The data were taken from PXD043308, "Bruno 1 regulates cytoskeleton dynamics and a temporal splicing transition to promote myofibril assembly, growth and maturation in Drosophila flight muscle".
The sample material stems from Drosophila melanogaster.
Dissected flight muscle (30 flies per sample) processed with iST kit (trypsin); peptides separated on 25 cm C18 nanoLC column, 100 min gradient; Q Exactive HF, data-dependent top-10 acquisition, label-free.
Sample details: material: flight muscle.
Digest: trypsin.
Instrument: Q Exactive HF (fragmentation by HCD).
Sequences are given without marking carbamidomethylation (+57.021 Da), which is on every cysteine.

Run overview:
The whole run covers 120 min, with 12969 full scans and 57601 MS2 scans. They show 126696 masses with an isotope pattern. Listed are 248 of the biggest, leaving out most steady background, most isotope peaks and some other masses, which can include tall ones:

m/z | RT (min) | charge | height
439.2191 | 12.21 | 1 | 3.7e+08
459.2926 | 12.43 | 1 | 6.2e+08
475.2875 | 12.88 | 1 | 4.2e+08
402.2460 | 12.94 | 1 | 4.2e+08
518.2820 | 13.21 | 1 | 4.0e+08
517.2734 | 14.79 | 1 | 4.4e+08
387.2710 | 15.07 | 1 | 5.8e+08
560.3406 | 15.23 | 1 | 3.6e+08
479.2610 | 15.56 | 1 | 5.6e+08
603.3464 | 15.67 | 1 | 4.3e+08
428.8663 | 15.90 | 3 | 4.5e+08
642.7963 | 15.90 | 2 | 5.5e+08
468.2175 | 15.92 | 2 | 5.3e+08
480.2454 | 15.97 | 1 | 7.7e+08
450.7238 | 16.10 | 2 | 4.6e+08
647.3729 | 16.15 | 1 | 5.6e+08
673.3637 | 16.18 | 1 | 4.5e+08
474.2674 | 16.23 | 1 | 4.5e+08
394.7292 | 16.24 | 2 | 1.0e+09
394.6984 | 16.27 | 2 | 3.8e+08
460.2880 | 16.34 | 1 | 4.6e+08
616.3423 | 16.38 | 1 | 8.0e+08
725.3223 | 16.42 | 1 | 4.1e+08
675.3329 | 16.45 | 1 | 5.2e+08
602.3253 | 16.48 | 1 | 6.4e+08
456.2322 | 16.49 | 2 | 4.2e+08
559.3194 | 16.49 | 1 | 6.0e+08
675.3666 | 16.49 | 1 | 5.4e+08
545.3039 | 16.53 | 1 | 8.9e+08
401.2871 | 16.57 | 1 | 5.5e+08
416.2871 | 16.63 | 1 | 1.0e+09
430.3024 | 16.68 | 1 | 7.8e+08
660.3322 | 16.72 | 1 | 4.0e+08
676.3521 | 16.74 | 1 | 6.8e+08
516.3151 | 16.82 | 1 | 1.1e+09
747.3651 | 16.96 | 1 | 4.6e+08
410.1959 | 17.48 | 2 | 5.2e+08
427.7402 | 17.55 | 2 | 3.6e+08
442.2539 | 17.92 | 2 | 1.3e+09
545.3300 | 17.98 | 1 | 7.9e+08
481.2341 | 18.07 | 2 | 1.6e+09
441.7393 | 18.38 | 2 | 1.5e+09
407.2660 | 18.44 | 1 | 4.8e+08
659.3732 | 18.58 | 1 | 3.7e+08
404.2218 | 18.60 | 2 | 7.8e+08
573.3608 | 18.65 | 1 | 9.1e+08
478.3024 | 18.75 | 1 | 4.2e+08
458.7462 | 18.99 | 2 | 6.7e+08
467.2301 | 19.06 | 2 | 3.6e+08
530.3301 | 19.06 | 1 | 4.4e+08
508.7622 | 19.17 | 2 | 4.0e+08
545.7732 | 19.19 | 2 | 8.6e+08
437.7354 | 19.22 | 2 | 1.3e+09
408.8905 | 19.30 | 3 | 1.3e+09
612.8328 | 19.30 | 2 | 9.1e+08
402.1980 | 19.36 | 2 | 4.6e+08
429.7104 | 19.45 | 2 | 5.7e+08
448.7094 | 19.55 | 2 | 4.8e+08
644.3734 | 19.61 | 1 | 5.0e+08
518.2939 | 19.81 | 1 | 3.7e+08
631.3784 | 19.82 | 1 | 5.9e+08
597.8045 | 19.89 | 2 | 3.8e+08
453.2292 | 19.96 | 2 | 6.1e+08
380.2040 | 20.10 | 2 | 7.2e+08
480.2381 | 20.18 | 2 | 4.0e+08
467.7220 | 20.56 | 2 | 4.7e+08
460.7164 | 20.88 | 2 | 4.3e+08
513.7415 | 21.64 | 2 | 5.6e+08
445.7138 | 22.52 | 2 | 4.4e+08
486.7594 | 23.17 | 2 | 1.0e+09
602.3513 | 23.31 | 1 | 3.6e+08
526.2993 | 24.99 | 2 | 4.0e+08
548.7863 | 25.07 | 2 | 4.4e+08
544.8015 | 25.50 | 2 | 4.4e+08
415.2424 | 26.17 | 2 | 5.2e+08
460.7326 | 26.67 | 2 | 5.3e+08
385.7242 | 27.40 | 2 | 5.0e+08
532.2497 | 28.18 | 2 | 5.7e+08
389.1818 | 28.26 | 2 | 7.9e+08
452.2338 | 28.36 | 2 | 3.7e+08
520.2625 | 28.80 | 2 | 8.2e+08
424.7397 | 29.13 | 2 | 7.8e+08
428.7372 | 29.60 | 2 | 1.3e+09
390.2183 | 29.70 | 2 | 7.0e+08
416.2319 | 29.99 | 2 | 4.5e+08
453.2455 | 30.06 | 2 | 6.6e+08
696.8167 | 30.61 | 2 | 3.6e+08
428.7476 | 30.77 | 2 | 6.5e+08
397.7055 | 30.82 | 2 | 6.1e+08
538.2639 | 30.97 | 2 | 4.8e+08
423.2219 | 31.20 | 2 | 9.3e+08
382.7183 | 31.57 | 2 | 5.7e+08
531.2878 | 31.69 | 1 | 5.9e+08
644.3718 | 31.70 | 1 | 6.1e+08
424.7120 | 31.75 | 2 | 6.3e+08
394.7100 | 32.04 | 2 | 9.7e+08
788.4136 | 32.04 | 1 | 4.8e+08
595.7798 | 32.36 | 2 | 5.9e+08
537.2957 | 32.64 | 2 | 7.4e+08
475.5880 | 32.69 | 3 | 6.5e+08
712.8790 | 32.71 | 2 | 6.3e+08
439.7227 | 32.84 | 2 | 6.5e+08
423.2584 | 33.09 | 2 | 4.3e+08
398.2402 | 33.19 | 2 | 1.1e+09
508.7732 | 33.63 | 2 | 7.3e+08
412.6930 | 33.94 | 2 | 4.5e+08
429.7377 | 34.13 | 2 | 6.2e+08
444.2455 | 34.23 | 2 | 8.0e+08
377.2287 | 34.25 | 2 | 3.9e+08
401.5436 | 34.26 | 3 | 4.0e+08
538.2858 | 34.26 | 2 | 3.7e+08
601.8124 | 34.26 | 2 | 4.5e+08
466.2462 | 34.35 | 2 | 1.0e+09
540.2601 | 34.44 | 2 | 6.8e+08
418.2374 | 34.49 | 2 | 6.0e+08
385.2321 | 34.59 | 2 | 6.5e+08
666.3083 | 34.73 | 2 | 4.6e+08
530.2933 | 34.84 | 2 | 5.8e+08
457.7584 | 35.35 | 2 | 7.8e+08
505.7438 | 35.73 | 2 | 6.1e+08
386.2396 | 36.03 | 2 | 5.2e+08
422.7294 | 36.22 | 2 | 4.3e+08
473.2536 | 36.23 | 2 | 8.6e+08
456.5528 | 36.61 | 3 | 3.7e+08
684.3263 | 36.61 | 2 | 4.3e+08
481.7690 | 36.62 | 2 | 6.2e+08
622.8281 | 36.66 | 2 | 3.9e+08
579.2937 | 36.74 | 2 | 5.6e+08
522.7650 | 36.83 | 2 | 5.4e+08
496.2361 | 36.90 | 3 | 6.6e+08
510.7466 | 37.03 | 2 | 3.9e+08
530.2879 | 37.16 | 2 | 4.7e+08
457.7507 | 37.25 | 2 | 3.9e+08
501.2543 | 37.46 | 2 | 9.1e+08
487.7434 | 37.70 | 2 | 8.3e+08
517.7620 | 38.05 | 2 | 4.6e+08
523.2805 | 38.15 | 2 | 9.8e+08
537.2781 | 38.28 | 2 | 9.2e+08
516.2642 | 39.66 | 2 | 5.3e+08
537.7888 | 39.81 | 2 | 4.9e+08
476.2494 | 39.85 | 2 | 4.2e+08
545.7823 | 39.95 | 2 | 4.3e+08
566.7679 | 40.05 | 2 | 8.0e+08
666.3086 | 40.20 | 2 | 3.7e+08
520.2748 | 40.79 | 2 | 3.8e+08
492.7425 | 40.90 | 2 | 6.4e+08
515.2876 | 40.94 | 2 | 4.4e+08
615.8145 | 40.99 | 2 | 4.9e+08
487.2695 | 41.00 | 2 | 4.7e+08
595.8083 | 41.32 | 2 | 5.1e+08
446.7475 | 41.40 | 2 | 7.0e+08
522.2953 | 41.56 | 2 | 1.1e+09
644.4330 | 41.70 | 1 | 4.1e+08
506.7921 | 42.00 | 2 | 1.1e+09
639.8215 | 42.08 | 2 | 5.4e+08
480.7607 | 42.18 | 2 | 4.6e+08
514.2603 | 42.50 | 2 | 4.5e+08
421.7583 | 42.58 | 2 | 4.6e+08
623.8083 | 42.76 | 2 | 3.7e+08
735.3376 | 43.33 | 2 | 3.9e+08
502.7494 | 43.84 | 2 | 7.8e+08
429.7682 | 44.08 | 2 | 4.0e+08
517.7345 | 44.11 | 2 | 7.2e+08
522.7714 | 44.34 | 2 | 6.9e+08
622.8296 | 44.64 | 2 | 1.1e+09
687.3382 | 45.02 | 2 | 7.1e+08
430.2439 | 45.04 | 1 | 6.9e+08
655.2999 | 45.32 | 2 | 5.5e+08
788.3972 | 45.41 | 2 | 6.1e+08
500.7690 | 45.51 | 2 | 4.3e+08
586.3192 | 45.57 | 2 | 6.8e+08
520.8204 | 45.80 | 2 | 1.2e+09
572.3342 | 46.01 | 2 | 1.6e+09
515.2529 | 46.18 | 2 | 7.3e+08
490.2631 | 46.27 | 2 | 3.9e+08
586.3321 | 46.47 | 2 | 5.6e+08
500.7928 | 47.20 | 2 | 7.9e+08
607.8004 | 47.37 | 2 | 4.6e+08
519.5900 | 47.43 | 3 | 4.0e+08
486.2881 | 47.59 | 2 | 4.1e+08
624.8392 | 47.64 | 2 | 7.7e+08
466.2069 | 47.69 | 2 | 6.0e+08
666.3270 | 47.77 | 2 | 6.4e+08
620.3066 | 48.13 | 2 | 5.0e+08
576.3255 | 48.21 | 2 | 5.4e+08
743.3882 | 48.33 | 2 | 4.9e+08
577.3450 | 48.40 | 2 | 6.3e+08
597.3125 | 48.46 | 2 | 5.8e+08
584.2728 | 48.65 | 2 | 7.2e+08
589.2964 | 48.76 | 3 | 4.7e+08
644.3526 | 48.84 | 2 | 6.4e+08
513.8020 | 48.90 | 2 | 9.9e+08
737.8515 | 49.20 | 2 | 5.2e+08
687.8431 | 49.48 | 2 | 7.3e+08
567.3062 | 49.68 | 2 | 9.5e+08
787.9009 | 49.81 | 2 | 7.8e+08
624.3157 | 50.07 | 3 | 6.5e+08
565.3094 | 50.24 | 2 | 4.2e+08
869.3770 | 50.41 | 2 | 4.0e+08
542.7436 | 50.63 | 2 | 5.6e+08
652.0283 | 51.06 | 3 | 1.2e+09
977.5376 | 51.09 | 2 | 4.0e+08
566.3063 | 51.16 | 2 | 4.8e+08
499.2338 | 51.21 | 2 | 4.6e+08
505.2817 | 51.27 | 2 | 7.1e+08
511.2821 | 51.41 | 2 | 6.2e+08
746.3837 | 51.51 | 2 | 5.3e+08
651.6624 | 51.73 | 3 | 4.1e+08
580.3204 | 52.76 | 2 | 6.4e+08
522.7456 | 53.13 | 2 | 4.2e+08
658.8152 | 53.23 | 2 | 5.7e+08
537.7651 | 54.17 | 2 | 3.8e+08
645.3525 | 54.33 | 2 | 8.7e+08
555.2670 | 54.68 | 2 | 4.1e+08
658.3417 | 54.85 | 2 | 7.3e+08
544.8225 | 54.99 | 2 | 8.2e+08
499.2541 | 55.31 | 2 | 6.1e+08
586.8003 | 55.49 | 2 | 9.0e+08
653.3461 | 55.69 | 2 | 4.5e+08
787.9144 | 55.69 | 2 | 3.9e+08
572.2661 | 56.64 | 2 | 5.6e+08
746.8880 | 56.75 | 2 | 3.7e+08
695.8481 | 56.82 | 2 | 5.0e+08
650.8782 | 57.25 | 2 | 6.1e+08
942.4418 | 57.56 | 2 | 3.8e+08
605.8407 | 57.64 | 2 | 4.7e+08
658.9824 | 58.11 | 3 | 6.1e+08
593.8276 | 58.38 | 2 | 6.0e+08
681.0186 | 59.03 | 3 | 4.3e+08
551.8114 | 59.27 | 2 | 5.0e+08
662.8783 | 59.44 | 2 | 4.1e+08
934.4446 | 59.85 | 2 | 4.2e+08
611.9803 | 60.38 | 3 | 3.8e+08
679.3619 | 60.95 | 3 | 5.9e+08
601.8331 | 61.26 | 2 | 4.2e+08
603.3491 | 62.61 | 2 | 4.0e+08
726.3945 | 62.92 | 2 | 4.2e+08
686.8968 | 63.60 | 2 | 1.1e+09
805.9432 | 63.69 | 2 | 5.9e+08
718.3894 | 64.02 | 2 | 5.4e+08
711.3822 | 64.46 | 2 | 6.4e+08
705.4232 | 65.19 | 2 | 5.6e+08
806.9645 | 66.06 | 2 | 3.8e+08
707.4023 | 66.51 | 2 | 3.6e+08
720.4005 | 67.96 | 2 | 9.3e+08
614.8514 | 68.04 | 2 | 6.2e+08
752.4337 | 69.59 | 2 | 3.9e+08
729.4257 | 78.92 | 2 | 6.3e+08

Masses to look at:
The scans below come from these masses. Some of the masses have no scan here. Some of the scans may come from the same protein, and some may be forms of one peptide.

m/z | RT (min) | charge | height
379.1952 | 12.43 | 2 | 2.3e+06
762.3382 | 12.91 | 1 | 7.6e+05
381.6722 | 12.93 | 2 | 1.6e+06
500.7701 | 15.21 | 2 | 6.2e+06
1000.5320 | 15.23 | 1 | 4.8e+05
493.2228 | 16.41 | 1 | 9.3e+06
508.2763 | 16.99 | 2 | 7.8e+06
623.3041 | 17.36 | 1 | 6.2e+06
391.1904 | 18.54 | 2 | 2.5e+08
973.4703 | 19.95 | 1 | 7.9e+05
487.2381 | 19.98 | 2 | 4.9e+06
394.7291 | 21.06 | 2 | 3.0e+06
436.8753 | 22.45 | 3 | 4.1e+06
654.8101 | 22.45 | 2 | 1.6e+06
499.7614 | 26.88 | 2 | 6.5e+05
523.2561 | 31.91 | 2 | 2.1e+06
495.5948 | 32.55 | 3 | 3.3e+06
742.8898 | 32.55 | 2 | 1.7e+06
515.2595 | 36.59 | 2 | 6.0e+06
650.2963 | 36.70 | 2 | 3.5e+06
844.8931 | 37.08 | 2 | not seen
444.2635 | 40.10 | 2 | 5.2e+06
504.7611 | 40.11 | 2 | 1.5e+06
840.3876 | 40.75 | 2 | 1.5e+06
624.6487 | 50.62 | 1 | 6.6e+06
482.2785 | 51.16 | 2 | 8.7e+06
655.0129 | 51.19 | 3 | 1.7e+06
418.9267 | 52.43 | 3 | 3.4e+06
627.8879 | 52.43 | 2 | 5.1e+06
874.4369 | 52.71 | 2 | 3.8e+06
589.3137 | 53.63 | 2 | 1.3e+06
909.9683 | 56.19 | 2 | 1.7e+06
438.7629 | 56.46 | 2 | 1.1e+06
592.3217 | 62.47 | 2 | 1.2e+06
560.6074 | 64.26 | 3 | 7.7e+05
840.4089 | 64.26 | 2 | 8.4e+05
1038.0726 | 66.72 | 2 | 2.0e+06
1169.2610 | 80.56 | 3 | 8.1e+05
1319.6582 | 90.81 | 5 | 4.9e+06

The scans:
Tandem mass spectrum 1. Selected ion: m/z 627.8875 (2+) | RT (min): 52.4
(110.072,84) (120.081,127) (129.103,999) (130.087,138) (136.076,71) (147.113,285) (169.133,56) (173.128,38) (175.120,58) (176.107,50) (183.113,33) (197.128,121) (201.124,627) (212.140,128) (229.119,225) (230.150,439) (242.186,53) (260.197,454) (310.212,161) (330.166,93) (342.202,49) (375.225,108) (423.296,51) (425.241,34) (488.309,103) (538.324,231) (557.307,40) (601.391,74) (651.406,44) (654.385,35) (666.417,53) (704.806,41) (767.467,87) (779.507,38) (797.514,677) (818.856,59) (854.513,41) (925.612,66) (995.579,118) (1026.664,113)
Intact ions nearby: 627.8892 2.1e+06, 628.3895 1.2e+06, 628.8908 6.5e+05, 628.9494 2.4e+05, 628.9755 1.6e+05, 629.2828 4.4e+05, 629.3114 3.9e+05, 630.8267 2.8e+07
Rank 1: DITKPVIIDLK (0.99)
Protein: Trehalose transporter 1 (Tret1, A1Z8N1)
Peak labels: y1-H2O (129.103), y1-NH3 (130.087), y1 (147.113), int(PV-CO) (169.133), int(PV) (197.128), a2 (201.124), int(TK-H2O) (212.140), b2 (229.119), int(TK) (230.150), y2-H2O (242.186), y2 (260.197), int(PVI) (310.212), b3 (330.166), int(IID) (342.202), y3 (375.225), int(PVII) (423.296), y4 (488.309), int(PVIID) (538.324), y5 (601.391), int(PVIIDL) (651.406), b6 (654.385), b7 (767.467), y7-H2O (779.507), y7 (797.514), y8 (925.612), b9 (995.579), y9 (1026.664)

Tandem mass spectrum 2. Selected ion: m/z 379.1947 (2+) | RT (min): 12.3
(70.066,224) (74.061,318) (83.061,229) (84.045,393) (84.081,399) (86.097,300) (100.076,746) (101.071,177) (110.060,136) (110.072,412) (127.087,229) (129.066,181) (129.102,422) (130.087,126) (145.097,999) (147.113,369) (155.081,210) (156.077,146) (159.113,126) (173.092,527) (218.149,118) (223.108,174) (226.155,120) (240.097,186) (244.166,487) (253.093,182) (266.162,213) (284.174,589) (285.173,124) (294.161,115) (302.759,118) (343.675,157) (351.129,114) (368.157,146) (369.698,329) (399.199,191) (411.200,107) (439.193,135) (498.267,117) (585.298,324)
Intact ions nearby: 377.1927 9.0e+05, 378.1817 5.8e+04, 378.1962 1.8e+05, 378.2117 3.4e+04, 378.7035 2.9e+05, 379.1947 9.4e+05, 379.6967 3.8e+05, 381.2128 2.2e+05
Rank 1: ATSVDHK (0.99)
Protein: Trehalose transporter 1 (Tret1, A1Z8N1)
Peak labels: imm. T (74.061), imm. K-NH3 (84.081), imm. H (110.072), y1-H2O (129.102), y1-NH3 (130.087), a2 (145.097), y1 (147.113), b2-H2O (155.081), b2 (173.092), y2-H2O (266.162), y2 (284.174), y6++ (343.675), y3 (399.199), int(SVDH) (439.193), y4 (498.267), y5 (585.298)

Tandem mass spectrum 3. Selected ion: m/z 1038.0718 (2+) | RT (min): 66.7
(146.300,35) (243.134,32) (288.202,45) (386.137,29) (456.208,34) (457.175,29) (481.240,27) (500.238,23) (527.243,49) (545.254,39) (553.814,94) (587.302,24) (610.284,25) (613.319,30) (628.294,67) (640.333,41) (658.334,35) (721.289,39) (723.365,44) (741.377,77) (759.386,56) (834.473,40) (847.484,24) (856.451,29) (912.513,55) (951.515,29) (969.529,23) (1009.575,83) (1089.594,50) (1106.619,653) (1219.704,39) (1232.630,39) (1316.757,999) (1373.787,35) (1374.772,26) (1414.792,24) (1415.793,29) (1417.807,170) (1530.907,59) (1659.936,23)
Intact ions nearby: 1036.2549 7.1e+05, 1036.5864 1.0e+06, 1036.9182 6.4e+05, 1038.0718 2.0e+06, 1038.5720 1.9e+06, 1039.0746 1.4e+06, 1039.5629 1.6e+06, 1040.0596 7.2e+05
Rank 1: ASGSLELTPLPPPPTSLEIR (0.90)
Protein: Trehalose transporter 1 (Tret1, A1Z8N1)
Peak labels: int(LE) (243.134), y2 (288.202), b6-H2O (527.243), b6 (545.254), y10++ (553.814), b7-H2O (640.333), b7 (658.334), b8-H2O (741.377), b8 (759.386), b9 (856.451), y8 (912.513), b10-H2O (951.515), b10 (969.529), y9 (1009.575), y10-NH3 (1089.594), y10 (1106.619), y11 (1219.704), y12 (1316.757), y13 (1417.807), y14 (1530.907), y15 (1659.936)

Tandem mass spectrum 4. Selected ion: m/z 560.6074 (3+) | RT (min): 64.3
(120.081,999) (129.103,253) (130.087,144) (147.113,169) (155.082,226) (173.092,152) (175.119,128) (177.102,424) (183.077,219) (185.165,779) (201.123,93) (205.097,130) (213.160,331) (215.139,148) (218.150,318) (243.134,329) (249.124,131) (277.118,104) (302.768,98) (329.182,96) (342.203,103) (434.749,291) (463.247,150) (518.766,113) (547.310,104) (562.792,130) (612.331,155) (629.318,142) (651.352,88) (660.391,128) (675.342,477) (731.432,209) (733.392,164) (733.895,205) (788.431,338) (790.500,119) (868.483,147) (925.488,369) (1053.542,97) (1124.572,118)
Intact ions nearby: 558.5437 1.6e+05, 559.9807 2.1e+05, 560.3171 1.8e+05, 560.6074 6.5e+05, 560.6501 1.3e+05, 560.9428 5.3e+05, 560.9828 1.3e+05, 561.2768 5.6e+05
Rank 1: EAGFEFMHALSIEAK (0.90)
Protein: BolA-like protein DDB_G0274169 (CG13621, Q9VC53)
Peak labels: imm. F (120.081), y1-H2O (129.103), y1-NH3 (130.087), y1 (147.113), a2 (173.092), b2-H2O (183.077), y2-NH3 (201.123), y2 (218.150), y3-H2O (329.182), y8++ (434.749), y5 (547.310), y11-H2O++ (629.318), y6 (660.391), y7 (731.432), y8 (868.483)

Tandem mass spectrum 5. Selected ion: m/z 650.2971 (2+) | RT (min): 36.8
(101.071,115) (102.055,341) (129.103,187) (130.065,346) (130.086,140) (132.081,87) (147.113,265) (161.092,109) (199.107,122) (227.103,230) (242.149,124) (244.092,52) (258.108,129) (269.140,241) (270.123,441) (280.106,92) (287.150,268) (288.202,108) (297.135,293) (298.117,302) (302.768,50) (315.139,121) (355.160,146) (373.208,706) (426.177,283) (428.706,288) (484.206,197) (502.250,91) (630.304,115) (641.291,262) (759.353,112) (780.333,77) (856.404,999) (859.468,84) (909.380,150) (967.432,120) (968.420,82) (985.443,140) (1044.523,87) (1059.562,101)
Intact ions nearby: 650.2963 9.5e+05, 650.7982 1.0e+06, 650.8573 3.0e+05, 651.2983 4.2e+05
Rank 1: QWEPEQEPEK (0.99)
Protein: BolA-like protein DDB_G0274169 (CG13621, Q9VC53)
Peak labels: a1 (101.071), imm. E (102.055), y1-H2O (129.103), y1-NH3 (130.086), y1 (147.113), int(EP-CO) (199.107), int(EP) (227.103), int(EQ) (258.108), a2 (287.150), b2-H2O (297.135), b2-NH3 (298.117), int(PEQ) (355.160), y3 (373.208), b3-H2O (426.177), y7++ (428.706), int(EPEQ) (484.206), y4 (502.250), y5 (630.304), precursor-H2O++ (641.291), y6 (759.353), b6-H2O (780.333), y7 (856.404), b7-H2O (909.380), y8-H2O (967.432), y8-NH3 (968.420), y8 (985.443)

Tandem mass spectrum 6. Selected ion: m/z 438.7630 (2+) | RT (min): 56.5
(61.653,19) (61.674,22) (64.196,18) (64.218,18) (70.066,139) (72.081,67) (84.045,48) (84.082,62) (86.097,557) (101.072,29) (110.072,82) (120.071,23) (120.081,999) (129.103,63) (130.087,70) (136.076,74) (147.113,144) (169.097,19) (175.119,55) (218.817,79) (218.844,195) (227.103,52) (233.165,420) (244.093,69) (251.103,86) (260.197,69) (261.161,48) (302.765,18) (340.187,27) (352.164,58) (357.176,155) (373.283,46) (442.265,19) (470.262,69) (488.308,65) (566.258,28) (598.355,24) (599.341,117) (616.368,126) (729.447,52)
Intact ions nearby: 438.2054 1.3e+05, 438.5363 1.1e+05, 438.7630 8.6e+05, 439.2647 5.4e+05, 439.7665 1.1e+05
Rank 1: FLQDLLK (0.98)
Protein: Trehalose transporter 1 (Tret1, A1Z8N1)
Peak labels: imm. Q-NH3 (84.045), imm. K-NH3 (84.082), imm. L/I (86.097), imm. Q (101.072), imm. F (120.081), y1-H2O (129.103), y1-NH3 (130.087), y1 (147.113), a2 (233.165), int(QD) (244.093), y2 (260.197), b2 (261.161), int(LQD) (357.176), y3 (373.283), int(LQDL) (470.262), y4 (488.308), y5-H2O (598.355), y5-NH3 (599.341), y5 (616.368), y6 (729.447)

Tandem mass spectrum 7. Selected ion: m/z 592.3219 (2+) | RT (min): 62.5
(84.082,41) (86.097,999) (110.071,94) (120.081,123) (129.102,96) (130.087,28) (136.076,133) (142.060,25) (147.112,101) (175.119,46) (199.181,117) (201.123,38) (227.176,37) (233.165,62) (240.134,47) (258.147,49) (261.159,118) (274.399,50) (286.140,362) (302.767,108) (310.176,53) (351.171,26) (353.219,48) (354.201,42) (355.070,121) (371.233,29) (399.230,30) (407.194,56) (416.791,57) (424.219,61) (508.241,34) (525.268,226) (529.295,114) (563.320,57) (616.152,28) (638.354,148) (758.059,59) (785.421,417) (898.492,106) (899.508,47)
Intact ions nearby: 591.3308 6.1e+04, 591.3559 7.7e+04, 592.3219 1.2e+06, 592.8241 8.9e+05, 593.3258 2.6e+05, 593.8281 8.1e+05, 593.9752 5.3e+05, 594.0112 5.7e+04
Rank 1: GDLLFLTNYK (0.99)
Protein: Signal peptidase complex catalytic subunit SEC11 (twr, Q3YMT4)
Peak labels: imm. K-NH3 (84.082), imm. L/I (86.097), imm. F (120.081), y1-H2O (129.102), y1-NH3 (130.087), imm. Y (136.076), y1 (147.112), int(LL-CO) (199.181), int(LL) (227.176), int(LF-CO) (233.165), a3 (258.147), int(LF) (261.159), b3 (286.140), y2 (310.176), b4 (399.230), y3-NH3 (407.194), y3 (424.219), y4-NH3 (508.241), y4 (525.268), y5 (638.354), y6 (785.421), y7 (898.492)

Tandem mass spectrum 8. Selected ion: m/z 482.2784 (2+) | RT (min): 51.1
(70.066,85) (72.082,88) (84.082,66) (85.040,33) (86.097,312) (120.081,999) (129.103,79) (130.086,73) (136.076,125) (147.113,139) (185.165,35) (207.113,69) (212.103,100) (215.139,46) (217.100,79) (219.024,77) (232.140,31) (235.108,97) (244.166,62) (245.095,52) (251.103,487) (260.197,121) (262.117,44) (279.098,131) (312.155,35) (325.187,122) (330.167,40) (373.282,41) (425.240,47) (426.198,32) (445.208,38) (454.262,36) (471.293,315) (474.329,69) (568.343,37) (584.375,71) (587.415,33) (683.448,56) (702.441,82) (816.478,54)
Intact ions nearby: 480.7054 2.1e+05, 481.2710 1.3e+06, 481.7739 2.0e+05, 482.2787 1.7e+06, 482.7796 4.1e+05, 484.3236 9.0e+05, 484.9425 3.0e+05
Rank 1: FNDLTLIK (0.99)
Protein: BolA-like protein DDB_G0274169 (CG13621, Q9VC53)
Peak labels: imm. K-NH3 (84.082), imm. L/I (86.097), imm. F (120.081), y1-H2O (129.103), y1-NH3 (130.086), y1 (147.113), int(LT) (215.139), b2-NH3 (245.095), y2 (260.197), b2 (262.117), int(DLT-H2O) (312.155), int(DLT) (330.167), y3 (373.282), y4 (474.329), y5 (587.415), y6 (702.441), y7 (816.478)

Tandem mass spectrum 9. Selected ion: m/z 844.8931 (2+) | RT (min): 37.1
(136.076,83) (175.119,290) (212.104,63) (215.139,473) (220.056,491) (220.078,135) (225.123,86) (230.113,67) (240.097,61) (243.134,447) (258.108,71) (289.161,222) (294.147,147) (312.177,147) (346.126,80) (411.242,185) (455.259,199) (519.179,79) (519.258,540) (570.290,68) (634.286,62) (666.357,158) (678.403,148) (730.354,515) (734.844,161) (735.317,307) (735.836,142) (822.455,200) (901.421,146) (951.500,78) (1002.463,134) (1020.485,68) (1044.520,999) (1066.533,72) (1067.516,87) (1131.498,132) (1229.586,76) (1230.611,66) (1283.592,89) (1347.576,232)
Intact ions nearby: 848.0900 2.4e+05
Rank 1: ELVSEETGNPNPQM(+15.99)K (0.99)
Protein: Mitochondrial ribosomal protein S34 (mRpS34, Q9VV39)
Peak labels: a2 (215.139), b2-H2O (225.123), b2 (243.134), y2 (294.147), int(SEE) (346.126), y4-CH4SO (455.259), y4 (519.258), y6-CH4SO (666.357), y6 (730.354), y8 (901.421), y9 (1002.463), y10 (1131.498), y12 (1347.576)

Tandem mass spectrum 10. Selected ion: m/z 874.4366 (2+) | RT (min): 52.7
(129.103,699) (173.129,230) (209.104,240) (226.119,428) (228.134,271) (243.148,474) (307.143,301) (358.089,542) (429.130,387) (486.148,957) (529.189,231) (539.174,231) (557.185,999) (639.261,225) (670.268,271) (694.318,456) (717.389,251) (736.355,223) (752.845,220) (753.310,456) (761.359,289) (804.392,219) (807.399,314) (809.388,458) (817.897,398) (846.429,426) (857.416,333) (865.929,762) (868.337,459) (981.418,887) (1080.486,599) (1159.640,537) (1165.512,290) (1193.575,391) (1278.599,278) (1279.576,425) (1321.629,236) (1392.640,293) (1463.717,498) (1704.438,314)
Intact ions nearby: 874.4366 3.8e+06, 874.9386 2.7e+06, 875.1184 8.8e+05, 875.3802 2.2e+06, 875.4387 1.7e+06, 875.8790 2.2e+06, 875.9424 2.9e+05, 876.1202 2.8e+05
Rank 1: none found

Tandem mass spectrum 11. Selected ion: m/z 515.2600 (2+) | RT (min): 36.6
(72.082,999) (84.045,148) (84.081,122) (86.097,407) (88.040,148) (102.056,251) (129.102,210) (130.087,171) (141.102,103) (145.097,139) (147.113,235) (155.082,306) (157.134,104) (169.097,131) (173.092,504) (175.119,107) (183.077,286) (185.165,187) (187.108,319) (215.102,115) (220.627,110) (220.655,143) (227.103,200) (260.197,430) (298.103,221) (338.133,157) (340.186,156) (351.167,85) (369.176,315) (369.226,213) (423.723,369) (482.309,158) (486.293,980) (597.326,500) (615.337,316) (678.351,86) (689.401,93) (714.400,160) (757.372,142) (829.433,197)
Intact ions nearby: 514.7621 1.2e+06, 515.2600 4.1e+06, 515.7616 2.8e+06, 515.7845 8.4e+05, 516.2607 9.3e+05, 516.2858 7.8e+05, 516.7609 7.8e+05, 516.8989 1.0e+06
Rank 1: EADVEPELK (0.99)
Protein: Trehalose transporter 1 (Tret1, A1Z8N1) (or a close relative)
Peak labels: imm. V (72.082), imm. E-H2O (84.045), imm. K-NH3 (84.081), imm. L/I (86.097), imm. D (88.040), a1 (102.056), y1-H2O (129.102), y1-NH3 (130.087), y1 (147.113), a2 (173.092), b2-H2O (183.077), int(DV-CO) (187.108), int(DV) (215.102), int(EP) (227.103), y2 (260.197), b3-H2O (298.103), int(PEL) (340.186), y4 (486.293), y5-H2O (597.326), y5 (615.337), y6 (714.400), y7 (829.433)

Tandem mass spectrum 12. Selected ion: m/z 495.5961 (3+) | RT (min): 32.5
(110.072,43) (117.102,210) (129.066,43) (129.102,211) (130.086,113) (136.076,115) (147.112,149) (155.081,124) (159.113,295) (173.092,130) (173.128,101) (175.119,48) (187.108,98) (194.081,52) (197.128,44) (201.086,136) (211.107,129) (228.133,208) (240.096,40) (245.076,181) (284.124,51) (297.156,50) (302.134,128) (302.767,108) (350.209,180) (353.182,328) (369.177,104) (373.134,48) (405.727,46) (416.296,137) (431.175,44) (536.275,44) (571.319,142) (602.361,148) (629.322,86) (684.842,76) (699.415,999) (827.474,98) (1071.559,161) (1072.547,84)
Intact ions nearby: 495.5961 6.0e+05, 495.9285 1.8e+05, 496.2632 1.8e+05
Rank 1: VQSVDEQPGEIRK (0.99)
Protein: Mitochondrial ribosomal protein S34 (mRpS34, Q9VV39)
Peak labels: y1-H2O (129.102), y1-NH3 (130.086), y1 (147.112), int(PG) (155.081), int(SV-CO) (159.113), int(SV) (187.108), b2-NH3 (211.107), b2 (228.133), int(DE) (245.076), int(PGE) (284.124), b3-H2O (297.156), int(SVD) (302.134), y6++ (350.209), int(DEQ) (373.134), y7-NH3++ (405.727), y3 (416.296), int(SVDE) (431.175), y9++ (536.275), y5 (602.361), y11++ (629.322), y12-NH3++ (684.842), y6 (699.415), y7 (827.474)

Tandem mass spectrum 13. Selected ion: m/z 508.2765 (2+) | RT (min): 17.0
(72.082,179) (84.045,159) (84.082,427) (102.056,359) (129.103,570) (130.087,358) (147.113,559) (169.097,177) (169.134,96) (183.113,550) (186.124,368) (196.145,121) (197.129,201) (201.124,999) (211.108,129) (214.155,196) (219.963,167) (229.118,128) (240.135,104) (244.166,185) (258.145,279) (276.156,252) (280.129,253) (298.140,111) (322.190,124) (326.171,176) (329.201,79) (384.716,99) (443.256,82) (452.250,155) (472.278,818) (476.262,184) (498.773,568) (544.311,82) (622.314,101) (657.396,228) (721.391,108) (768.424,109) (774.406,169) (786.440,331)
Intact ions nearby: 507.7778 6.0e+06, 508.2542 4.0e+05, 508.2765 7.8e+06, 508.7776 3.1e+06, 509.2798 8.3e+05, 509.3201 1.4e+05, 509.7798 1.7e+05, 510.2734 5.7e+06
Rank 1: QITEDGKPK (0.99)
Protein: Trehalose transporter 1 (Tret1, A1Z8N1)
Peak labels: imm. E-H2O (84.045), imm. K-NH3 (84.082), imm. E (102.056), y1-H2O (129.103), y1-NH3 (130.087), y1 (147.113), a2 (214.155), y2 (244.166), b3-NH3 (326.171), y5 (544.311), y7 (774.406)

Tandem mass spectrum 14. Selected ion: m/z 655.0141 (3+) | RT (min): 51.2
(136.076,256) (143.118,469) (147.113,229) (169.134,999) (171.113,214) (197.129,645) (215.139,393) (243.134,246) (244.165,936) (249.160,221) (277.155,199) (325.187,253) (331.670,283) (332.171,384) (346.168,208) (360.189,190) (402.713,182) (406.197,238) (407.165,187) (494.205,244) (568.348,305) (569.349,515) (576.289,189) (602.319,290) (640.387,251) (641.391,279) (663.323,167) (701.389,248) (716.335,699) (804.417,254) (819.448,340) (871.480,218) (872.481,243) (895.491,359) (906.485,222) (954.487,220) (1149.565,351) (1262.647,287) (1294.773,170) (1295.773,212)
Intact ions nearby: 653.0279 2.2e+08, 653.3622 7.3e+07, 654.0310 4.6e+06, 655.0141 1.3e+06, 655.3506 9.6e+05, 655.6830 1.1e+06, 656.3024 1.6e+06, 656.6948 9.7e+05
Rank 1: PVYLEVINESPQHNVPK (0.99)
Protein: BolA-like protein DDB_G0274169 (CG13621, Q9VC53)
Peak labels: imm. Y (136.076), y1 (147.113), a2 (169.134), b2 (197.129), y2 (244.165), b3 (360.189), int(YLE) (406.197), int(PQHNV) (576.289), b5 (602.319), b6 (701.389), y7 (819.448), y8 (906.485), y10 (1149.565), y11 (1262.647)

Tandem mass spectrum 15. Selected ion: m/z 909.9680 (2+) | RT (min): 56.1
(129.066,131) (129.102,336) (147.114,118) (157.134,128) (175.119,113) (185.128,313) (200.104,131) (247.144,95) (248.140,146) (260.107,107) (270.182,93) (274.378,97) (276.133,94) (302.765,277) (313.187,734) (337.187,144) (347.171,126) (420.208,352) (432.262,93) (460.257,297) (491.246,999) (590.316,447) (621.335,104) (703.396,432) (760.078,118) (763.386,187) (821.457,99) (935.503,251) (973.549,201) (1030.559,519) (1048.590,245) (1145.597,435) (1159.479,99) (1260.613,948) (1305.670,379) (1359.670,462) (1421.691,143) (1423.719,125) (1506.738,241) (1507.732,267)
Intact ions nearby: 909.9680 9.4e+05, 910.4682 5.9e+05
Rank 1: LAQFVDDGGNVLVAGSEK (0.99)
Protein: Dolichyl-diphosphooligosaccharide--protein glycosyltransferase 48 kDa subunit (Ost48, Q24319)
Peak labels: int(AG) (129.066), y1-H2O (129.102), y1 (147.114), a2 (157.134), b2 (185.128), int(AQ) (200.104), int(FV) (247.144), int(QF-CO) (248.140), int(QF) (276.133), b3 (313.187), int(AQF) (347.171), y4 (420.208), a4 (432.262), b4 (460.257), y5 (491.246), y6 (590.316), y7 (703.396), y10 (973.549), y11 (1030.559), y12 (1145.597), y13 (1260.613), y14 (1359.670), y15 (1506.738), y15 13C (1507.732)

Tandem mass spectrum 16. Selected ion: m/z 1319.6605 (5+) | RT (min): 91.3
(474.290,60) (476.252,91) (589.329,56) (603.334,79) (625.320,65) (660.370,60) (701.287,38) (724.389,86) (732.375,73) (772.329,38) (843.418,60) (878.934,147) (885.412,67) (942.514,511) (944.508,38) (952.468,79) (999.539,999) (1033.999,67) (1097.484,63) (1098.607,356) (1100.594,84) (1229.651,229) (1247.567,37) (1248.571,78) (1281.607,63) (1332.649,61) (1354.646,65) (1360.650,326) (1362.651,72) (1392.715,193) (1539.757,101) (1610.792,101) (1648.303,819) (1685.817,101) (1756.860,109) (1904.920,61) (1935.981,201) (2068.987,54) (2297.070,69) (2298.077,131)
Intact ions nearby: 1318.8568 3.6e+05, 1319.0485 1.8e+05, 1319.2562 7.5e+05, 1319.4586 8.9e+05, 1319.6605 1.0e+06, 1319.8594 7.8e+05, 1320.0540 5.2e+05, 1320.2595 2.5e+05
Rank 1: no confident match

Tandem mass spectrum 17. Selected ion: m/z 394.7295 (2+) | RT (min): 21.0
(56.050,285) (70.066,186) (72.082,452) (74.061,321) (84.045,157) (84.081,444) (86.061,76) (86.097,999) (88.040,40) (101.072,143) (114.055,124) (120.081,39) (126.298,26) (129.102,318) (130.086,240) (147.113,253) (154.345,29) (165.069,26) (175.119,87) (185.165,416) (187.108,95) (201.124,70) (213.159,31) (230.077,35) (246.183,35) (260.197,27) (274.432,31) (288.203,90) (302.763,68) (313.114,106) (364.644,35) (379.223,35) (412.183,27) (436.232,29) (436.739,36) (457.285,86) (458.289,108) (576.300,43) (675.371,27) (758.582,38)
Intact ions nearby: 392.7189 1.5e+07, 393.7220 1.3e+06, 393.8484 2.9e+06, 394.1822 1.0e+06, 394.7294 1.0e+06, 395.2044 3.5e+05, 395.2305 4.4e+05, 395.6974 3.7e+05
Rank 1: LVNDTVK (0.80) or LVSDNLK (0.05) or anything else (0.15)
Protein: BolA-like protein DDB_G0274169 (CG13621, Q9VC53), if the peptide is right
Peak labels, assuming the first: imm. V (72.082), imm. T (74.061), imm. K-NH3 (84.081), imm. L/I (86.097), imm. D (88.040), y1-H2O (129.102), y1-NH3 (130.086), y1 (147.113), a2 (185.165), int(TV) (201.124), b2 (213.159), int(ND) (230.077), y2 (246.183), y5 (576.300), y6 (675.371)

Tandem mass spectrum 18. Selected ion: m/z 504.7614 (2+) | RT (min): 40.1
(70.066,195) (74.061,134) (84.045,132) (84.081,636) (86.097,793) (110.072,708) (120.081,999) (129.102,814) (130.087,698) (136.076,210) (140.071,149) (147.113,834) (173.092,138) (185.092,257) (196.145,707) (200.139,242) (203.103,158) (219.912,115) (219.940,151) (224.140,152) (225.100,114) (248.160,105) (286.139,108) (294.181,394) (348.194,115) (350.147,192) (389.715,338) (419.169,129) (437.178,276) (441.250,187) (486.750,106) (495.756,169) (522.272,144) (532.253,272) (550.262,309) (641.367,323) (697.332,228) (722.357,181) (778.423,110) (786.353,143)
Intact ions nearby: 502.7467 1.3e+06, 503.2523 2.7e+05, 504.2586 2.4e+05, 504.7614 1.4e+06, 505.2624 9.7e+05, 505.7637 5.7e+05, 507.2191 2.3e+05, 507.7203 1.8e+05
Rank 1: ETHSIFFK (0.99)
Protein: Dolichyl-diphosphooligosaccharide--protein glycosyltransferase 48 kDa subunit (Ost48, Q24319)
Peak labels: imm. T (74.061), imm. E-H2O (84.045), imm. K-NH3 (84.081), imm. L/I (86.097), imm. H (110.072), imm. F (120.081), y1-H2O (129.102), y1-NH3 (130.087), y1 (147.113), a2 (203.103), int(HS) (225.100), y2 (294.181), int(SIF) (348.194), b3-H2O (350.147), y6++ (389.715), b4-H2O (437.178), y3 (441.250), precursor-H2O++ (495.756), b5-H2O (550.262), y5 (641.367), b6-H2O (697.332), y6 (778.423)

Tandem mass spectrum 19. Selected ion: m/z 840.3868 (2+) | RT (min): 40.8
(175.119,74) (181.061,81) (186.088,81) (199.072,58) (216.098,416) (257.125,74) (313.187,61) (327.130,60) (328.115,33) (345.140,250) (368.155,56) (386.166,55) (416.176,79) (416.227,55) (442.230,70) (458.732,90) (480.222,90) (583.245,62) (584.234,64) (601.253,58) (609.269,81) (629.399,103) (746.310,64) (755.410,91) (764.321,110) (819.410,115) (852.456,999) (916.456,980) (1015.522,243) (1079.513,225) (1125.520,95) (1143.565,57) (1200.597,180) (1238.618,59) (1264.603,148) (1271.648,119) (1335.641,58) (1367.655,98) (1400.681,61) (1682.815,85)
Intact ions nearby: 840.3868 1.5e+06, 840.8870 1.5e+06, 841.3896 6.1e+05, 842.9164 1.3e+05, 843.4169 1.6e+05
Rank 1: SQEAGQYPPIESAM(+15.99)R (0.99)
Protein: BolA-like protein DDB_G0274169 (CG13621, Q9VC53)
Peak labels: y1 (175.119), int(GQ) (186.088), b2-NH3 (199.072), b2 (216.098), int(AGQ) (257.125), b3-H2O (327.130), b3-NH3 (328.115), b3 (345.140), int(QEAG) (386.166), b4 (416.176), y4-CH4SO (416.227), y8++ (458.732), y4 (480.222), b6-H2O (583.245), b6-NH3 (584.234), b6 (601.253), y5 (609.269), b7-H2O (746.310), y7-CH4SO (755.410), b7 (764.321), y7 (819.410), y8-CH4SO (852.456), y8 (916.456), y9-CH4SO (1015.522), y9 (1079.513), y11-CH4SO (1200.597), y11 (1264.603), y12 (1335.641), y13-CH4SO (1400.681)

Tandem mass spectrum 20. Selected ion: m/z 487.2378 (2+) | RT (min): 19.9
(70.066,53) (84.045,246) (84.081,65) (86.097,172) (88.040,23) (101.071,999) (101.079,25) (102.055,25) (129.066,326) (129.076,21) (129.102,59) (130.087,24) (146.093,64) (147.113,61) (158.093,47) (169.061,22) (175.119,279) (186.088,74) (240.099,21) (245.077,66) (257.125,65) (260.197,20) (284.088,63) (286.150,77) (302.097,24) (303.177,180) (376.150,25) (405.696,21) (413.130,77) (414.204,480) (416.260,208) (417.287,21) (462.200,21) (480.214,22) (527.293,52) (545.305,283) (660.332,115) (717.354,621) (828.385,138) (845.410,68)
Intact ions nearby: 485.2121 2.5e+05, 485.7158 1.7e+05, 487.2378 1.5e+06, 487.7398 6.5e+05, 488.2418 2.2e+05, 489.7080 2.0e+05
Rank 1: GAQGDELQR (0.99)
Protein: Trehalose transporter 1 (Tret1, A1Z8N1)
Peak labels: imm. E-H2O (84.045), imm. L/I (86.097), imm. D (88.040), a2 (101.071), imm. E (102.055), b2 (129.066), y1-NH3 (158.093), y1 (175.119), int(QG) (186.088), b3-NH3 (240.099), int(DE) (245.077), b3 (257.125), int(GDE-H2O) (284.088), y2-NH3 (286.150), int(GDE) (302.097), y2 (303.177), y7-H2O++ (414.204), y3 (416.260), y4-H2O (527.293), y4 (545.305), y5 (660.332), y6 (717.354), y7-NH3 (828.385), y7 (845.410)

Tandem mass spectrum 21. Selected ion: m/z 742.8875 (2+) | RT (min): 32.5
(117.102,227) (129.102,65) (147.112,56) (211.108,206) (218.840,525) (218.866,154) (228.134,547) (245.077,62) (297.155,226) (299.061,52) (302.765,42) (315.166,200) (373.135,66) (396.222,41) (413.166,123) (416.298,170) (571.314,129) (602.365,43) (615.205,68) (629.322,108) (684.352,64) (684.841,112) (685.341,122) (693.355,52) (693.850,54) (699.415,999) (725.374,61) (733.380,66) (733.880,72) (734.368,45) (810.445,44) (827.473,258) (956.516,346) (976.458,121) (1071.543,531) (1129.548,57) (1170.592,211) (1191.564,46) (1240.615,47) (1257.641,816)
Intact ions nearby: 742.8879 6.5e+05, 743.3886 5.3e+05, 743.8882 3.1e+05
Same neutral mass as scan 12, at another charge and at about the same time. The peaks in common include that scan's b2, y1, y3, y5, y6, y7 and y11++.
Rank 1: VQSVDEQPGEIRK (0.99)
Protein: Mitochondrial ribosomal protein S34 (mRpS34, Q9VV39)
Peak labels: y1-H2O (129.102), y1 (147.112), b2-NH3 (211.108), b2 (228.134), int(DE) (245.077), b3-H2O (297.155), b3 (315.166), int(DEQ) (373.135), b4-H2O (396.222), y3 (416.298), y5 (602.365), y11++ (629.322), y12-H2O++ (684.352), y12-NH3++ (684.841), y12-NH3++ 13C (685.341), y12++ (693.355), y6 (699.415), precursor-H2O++ (733.880), y7-NH3 (810.445), y7 (827.473), y8 (956.516), y9 (1071.543), y11-NH3 (1240.615), y11 (1257.641)

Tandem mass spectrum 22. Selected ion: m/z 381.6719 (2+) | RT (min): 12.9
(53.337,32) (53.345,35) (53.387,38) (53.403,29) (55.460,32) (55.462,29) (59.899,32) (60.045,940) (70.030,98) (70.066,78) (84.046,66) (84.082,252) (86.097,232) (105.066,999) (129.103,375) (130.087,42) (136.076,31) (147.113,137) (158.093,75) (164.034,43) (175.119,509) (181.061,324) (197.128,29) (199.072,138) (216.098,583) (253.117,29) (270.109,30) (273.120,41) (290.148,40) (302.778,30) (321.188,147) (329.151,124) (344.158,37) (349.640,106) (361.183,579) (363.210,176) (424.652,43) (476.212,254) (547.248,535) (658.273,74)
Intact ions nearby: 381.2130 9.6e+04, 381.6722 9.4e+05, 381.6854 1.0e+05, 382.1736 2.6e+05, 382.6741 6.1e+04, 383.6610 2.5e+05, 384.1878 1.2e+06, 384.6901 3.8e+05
Rank 1: SQADADR (0.99)
Protein: Trehalose transporter 1 (Tret1, A1Z8N1) (or a close relative)
Peak labels: a1 (60.045), imm. Q-NH3 (84.046), y1-NH3 (158.093), y1 (175.119), b2-NH3 (199.072), b2 (216.098), b3-NH3 (270.109), y2-NH3 (273.120), y2 (290.148), y6-H2O++ (329.151), y3-NH3 (344.158), y3 (361.183), y4 (476.212), y5 (547.248), y6-NH3 (658.273)

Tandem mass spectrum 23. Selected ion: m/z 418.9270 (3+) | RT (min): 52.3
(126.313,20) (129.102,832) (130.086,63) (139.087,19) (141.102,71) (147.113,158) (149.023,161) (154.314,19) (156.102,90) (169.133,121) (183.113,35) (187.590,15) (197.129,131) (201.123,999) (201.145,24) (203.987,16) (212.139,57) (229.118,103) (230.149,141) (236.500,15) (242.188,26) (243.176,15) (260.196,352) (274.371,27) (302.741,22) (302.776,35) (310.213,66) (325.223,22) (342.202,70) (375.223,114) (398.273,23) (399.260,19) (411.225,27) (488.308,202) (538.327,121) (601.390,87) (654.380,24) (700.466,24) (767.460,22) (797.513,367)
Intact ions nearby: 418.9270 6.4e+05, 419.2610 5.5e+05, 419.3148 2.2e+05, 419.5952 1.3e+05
The same neutral mass as scan 1, in a different charge state and at about the same time. The peaks in common include scan 1's b6, b7, y1, y2, y3, y4, y5 and y7.
Rank 1: DITKPVIIDLK (0.99)
Protein: Trehalose transporter 1 (Tret1, A1Z8N1)
Peak labels: y1-H2O (129.102), y1-NH3 (130.086), y1 (147.113), int(PV-CO) (169.133), int(PV) (197.129), a2 (201.123), int(TK-H2O) (212.139), b2 (229.118), int(TK) (230.149), y2-H2O (242.188), y2 (260.196), int(PVI) (310.213), int(KPV) (325.223), int(IID) (342.202), y3 (375.223), y7++ (399.260), y4 (488.308), int(PVIID) (538.327), y5 (601.390), b6 (654.380), y6 (700.466), b7 (767.460), y7 (797.513)

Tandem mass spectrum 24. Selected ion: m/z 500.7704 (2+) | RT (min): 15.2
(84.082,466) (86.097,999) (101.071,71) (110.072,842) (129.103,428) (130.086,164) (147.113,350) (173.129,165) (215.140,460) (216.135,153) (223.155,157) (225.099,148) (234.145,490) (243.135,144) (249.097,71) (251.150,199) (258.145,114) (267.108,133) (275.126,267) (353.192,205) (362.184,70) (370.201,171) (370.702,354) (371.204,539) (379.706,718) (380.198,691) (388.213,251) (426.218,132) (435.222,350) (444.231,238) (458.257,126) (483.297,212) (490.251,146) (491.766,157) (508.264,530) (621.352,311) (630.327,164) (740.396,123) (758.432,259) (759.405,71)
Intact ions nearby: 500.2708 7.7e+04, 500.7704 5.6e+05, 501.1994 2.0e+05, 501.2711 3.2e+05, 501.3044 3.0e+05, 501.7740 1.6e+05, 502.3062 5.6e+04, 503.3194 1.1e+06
Rank 1: IEHIHHSK (0.99)
Protein: Large ribosomal subunit protein eL21 (RpL21, Q9V9M7)
Peak labels: imm. K-NH3 (84.082), imm. L/I (86.097), imm. H (110.072), y1-H2O (129.103), y1-NH3 (130.086), y1 (147.113), a2 (215.140), y2-H2O (216.135), int(HI-CO) (223.155), int(HS) (225.099), y2 (234.145), b2 (243.135), int(EH-H2O) (249.097), int(HI) (251.150), int(EH) (267.108), int(HH) (275.126), y3-H2O (353.192), b3-H2O (362.184), y6-H2O++ (370.702), y3 (371.204), y6++ (379.706), b3 (380.198), y7-H2O++ (435.222), y7++ (444.231), y4-H2O (490.251), precursor-H2O++ (491.766), y4 (508.264), y5 (621.352), b5 (630.327), y6-H2O (740.396)

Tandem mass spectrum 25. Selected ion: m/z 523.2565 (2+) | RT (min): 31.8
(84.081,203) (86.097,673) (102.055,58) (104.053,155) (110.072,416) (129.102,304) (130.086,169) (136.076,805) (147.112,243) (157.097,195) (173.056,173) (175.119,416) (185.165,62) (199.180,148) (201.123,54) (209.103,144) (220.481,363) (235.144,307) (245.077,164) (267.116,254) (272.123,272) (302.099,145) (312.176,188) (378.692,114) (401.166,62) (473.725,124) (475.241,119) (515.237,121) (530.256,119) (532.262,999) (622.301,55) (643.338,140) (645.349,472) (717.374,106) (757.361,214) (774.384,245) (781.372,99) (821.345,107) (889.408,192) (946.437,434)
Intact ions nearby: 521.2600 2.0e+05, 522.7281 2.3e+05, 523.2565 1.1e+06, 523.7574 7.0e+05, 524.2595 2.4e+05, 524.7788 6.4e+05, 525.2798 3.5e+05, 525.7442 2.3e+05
Rank 1: VGDELGYHR (0.99)
Protein: Trehalose transporter 1 (Tret1, A1Z8N1)
Peak labels: imm. L/I (86.097), imm. E (102.055), imm. H (110.072), a2 (129.102), imm. Y (136.076), b2 (157.097), int(GD) (173.056), y1 (175.119), int(DE) (245.077), b3 (272.123), int(GDE) (302.099), y2 (312.176), y6-H2O++ (378.692), b4 (401.166), y8++ (473.725), y3 (475.241), y4-NH3 (515.237), y4 (532.262), y5 (645.349), y6-NH3 (757.361), y6 (774.384), y7 (889.408), y8 (946.437)

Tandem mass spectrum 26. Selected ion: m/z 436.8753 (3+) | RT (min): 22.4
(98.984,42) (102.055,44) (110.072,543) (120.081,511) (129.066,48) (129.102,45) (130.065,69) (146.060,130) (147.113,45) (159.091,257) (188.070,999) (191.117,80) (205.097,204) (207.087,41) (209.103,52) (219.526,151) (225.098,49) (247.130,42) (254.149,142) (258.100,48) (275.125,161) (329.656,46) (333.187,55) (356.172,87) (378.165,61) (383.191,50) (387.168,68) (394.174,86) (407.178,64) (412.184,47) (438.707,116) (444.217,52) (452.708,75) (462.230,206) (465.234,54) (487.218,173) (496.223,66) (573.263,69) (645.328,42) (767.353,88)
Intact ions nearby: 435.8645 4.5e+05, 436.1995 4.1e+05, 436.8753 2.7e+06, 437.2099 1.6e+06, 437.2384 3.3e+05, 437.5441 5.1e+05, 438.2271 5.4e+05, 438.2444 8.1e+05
Rank 1: FAHHHHHSLW (0.99)
Protein: Uncharacterized protein, isoform A (Dmel\CG13048, Q9VV17)
Peak labels: imm. H (110.072), imm. F (120.081), imm. W (159.091), a2 (191.117), y1 (205.097), int(HS-H2O) (207.087), int(AH) (209.103), int(HS) (225.098), int(HH-CO) (247.130), int(HH) (275.125), b3 (356.172), int(HHH) (412.184), b7++ (452.708), b8-H2O++ (487.218), b8++ (496.223), b6 (767.353)

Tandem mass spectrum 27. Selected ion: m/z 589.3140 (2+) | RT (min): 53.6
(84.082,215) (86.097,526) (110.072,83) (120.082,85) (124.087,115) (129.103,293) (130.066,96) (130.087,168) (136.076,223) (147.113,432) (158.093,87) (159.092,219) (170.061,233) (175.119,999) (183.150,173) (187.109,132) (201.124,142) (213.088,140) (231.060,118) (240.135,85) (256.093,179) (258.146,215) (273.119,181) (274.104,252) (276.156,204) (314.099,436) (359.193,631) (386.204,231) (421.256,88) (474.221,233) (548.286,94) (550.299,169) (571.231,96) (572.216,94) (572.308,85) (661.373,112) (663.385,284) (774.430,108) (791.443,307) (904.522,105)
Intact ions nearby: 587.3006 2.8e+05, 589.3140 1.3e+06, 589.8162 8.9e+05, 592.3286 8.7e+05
Rank 1: ASDIQLEFVR (0.99)
Protein: Dolichyl-diphosphooligosaccharide--protein glycosyltransferase 48 kDa subunit (Ost48, Q24319)
Peak labels: imm. L/I (86.097), imm. F (120.082), y1-NH3 (158.093), y1 (175.119), b3-H2O (256.093), b3 (274.104), y3 (421.256), y4 (550.299), y5 (663.385), y6 (791.443), y7 (904.522)

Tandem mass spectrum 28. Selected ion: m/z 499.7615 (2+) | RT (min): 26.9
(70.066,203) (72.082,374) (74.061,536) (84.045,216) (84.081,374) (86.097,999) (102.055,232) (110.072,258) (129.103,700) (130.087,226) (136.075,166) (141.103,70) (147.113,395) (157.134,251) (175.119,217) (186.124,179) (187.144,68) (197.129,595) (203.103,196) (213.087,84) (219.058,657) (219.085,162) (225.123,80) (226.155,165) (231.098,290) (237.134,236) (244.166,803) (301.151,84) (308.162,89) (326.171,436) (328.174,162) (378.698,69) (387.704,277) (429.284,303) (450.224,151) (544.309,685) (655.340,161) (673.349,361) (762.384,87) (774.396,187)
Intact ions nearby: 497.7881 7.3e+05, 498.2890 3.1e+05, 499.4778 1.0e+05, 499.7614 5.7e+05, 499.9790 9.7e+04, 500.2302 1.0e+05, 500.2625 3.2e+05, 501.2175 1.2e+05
Against scan 13, this peptide measures about 17.03 Da lighter. Recurring here: scan 13's y1, y2, y5 and y7.
Rank 1: (-17.03)-QITEDGKPK (0.99)
Protein: Trehalose transporter 1 (Tret1, A1Z8N1)
Peak labels: imm. P (70.066), imm. T (74.061), a1 (84.045), imm. K-NH3 (84.081), imm. L/I (86.097), imm. E (102.055), y1-H2O (129.103), y1-NH3 (130.087), y1 (147.113), int(GK) (186.124), a2 (197.129), int(TE-CO) (203.103), int(TE-H2O) (213.087), b2 (225.123), y2-H2O (226.155), int(TE) (231.098), y2 (244.166), int(DGK) (301.151), b3-H2O (308.162), b3 (326.171), y6-H2O++ (328.174), y7-H2O++ (378.698), y7++ (387.704), y4 (429.284), y5 (544.309), y6-H2O (655.340), y6 (673.349), y7 (774.396)

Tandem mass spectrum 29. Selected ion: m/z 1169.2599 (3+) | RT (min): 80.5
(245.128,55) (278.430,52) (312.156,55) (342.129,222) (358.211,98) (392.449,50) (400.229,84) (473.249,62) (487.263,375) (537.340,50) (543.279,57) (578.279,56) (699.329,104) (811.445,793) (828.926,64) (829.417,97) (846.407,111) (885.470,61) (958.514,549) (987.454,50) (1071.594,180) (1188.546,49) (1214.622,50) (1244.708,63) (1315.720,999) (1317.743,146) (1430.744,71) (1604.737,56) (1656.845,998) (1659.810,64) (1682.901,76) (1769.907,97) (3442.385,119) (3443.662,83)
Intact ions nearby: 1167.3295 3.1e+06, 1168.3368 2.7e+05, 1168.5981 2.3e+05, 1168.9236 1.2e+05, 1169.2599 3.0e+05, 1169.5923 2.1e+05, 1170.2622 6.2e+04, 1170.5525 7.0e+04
Rank 1: VESNLSTSNTATSLDTILPEDPFLFPQVSPQR selected as M+2 (0.75) or VESNLSTSN(+0.98)TATSLDTILPEDPFLFPQVSPQR selected as M+1 (0.15)
Protein: Trehalose transporter 1 (Tret1, A1Z8N1)
Peak labels, assuming the first: int(PF) (245.128), int(PED) (342.129), int(PFL) (358.211), y3 (400.229), y4 (487.263), b5 (543.279), y7 (811.445), y14++ (828.926), y15++ (885.470), y8 (958.514), y9 (1071.594), b12-NH3 (1188.546), y11 (1315.720), y12 (1430.744), b16-NH3 (1604.737), y14 (1656.845)

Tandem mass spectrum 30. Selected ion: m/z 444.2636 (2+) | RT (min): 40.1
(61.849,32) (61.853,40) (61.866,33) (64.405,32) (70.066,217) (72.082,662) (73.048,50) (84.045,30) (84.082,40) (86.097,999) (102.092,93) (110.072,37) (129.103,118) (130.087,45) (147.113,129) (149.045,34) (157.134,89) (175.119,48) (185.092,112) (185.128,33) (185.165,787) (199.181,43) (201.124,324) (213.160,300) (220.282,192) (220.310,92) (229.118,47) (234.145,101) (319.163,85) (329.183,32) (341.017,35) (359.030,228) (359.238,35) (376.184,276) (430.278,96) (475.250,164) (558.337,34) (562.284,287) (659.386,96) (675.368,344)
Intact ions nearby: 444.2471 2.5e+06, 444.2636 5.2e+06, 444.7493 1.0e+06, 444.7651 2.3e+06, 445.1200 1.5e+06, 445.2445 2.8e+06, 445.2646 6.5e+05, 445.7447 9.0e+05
Rank 1: VLLSVGGDK (0.99)
Protein: Chitinase-like protein Idgf4 (Idgf4, Q9W303)
Peak labels: imm. V (72.082), imm. K-NH3 (84.082), imm. L/I (86.097), y1-H2O (129.103), y1-NH3 (130.087), y1 (147.113), a2 (185.165), int(LS) (201.124), b2 (213.160), y3 (319.163), y7-H2O++ (329.183), y4 (376.184), y5 (475.250), y6 (562.284), y7 (675.368)
Another precursor seems to contribute: DLTQAALR/2 at m/z 444.25, with y1 (175.119), b2 (229.118), y3 (359.238), y4 (430.278), y5 (558.337), y6 (659.386)

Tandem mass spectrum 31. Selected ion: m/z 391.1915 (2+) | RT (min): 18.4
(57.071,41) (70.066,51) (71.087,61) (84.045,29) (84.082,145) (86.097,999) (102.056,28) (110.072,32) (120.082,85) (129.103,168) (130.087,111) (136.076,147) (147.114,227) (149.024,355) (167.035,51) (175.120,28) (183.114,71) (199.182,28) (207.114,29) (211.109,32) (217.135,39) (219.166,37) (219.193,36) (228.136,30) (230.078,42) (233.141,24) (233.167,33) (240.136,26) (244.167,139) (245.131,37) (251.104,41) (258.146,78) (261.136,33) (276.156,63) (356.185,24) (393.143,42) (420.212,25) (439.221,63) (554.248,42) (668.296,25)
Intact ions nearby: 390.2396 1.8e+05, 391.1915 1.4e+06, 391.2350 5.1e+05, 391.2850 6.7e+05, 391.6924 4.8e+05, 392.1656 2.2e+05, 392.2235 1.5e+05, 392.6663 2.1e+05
Rank 1: LTM(+15.99)SDAK (0.45) or anything else (0.55)
Protein: Circadian clock-controlled protein daywake (dyw, O76879), if the peptide is right
Peak labels: imm. K-NH3 (84.082), imm. L/I (86.097), y1-H2O (129.103), y1-NH3 (130.087), y1 (147.114), y4 (420.212), y6 (668.296)

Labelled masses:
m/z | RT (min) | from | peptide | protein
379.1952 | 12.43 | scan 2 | ATSVDHK | Tret1
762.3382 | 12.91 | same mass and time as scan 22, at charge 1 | SQADADR | Tret1 (or a close relative)
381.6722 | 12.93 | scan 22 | SQADADR | Tret1 (or a close relative)
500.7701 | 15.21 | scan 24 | IEHIHHSK | RpL21
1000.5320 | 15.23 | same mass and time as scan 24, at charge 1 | IEHIHHSK | RpL21
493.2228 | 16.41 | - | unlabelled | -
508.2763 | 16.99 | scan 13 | QITEDGKPK | Tret1
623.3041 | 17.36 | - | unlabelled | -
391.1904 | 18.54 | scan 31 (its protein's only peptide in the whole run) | LTM(+15.99)SDAK (only a guess) | dyw, if the peptide is right (rests on one peptide)
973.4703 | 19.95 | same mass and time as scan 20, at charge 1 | GAQGDELQR | Tret1
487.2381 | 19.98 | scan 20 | GAQGDELQR | Tret1
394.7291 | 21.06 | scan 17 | LVNDTVK (uncertain) | BolA-like protein DDB_G0274169 (Q9VC53), if the peptide is right
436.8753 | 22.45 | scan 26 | FAHHHHHSLW | Uncharacterized protein, isoform A (Q9VV17)
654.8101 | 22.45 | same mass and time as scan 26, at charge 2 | FAHHHHHSLW | Uncharacterized protein, isoform A (Q9VV17)
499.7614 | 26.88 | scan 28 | (-17.03)-QITEDGKPK | Tret1
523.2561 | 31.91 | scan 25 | VGDELGYHR | Tret1
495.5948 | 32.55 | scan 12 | VQSVDEQPGEIRK | mRpS34
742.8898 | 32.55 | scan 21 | VQSVDEQPGEIRK | mRpS34
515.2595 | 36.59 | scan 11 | EADVEPELK | Tret1 (or a close relative)
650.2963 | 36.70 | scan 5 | QWEPEQEPEK | BolA-like protein DDB_G0274169 (Q9VC53)
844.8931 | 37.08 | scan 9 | ELVSEETGNPNPQM(+15.99)K | mRpS34
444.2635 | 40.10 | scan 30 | VLLSVGGDK | Idgf4
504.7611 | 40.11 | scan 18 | ETHSIFFK | Ost48
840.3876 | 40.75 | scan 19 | SQEAGQYPPIESAM(+15.99)R | BolA-like protein DDB_G0274169 (Q9VC53)
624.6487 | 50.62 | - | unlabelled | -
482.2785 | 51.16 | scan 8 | FNDLTLIK | BolA-like protein DDB_G0274169 (Q9VC53)
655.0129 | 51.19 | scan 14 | PVYLEVINESPQHNVPK | BolA-like protein DDB_G0274169 (Q9VC53)
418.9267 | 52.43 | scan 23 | DITKPVIIDLK | Tret1
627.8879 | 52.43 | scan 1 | DITKPVIIDLK | Tret1
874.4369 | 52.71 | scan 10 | unlabelled | -
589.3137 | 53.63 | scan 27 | ASDIQLEFVR | Ost48
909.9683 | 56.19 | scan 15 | LAQFVDDGGNVLVAGSEK | Ost48
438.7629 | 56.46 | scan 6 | FLQDLLK | Tret1
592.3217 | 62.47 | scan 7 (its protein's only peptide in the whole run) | GDLLFLTNYK | twr (rests on one peptide)
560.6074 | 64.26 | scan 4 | EAGFEFMHALSIEAK | BolA-like protein DDB_G0274169 (Q9VC53)
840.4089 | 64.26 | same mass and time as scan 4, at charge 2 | EAGFEFMHALSIEAK | BolA-like protein DDB_G0274169 (Q9VC53)
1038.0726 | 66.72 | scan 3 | ASGSLELTPLPPPPTSLEIR | Tret1
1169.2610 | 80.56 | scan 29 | VESNLSTSNTATSLDTILPEDPFLFPQVSPQR selected as M+2 (uncertain) | Tret1
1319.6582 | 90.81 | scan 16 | unlabelled | -

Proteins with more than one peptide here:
- Scans 1, 2, 3, 6, 11, 13, 20, 22, 23, 25, 28 and 29: 10 peptides of Trehalose transporter 1 (Tret1, A1Z8N1). These scans cover residues 33-73, 117-136, 145-153, 201-207, 240-246, 306-316, 372-380, 599-607 and 612-618 of its 857 residues. 2 of the peptides could also come from a close relative.
- Scans 4, 5, 8, 14 and 19: 5 peptides of BolA-like protein DDB_G0274169 (CG13621, Q9VC53). These scans cover residues 37-51, 60-76, 91-98, 113-127 and 131-140 of its 150 residues. Scan 17 may belong here too.
- Scans 9, 12 and 21: 2 peptides of Mitochondrial ribosomal protein S34 (mRpS34, Q9VV39). These scans cover residues 55-67 and 131-145 of its 188 residues.
- Scans 15, 18 and 27: 3 peptides of Dolichyl-diphosphooligosaccharide--protein glycosyltransferase 48 kDa subunit (Ost48, Q24319). These scans cover residues 37-44, 95-112 and 333-342 of its 449 residues.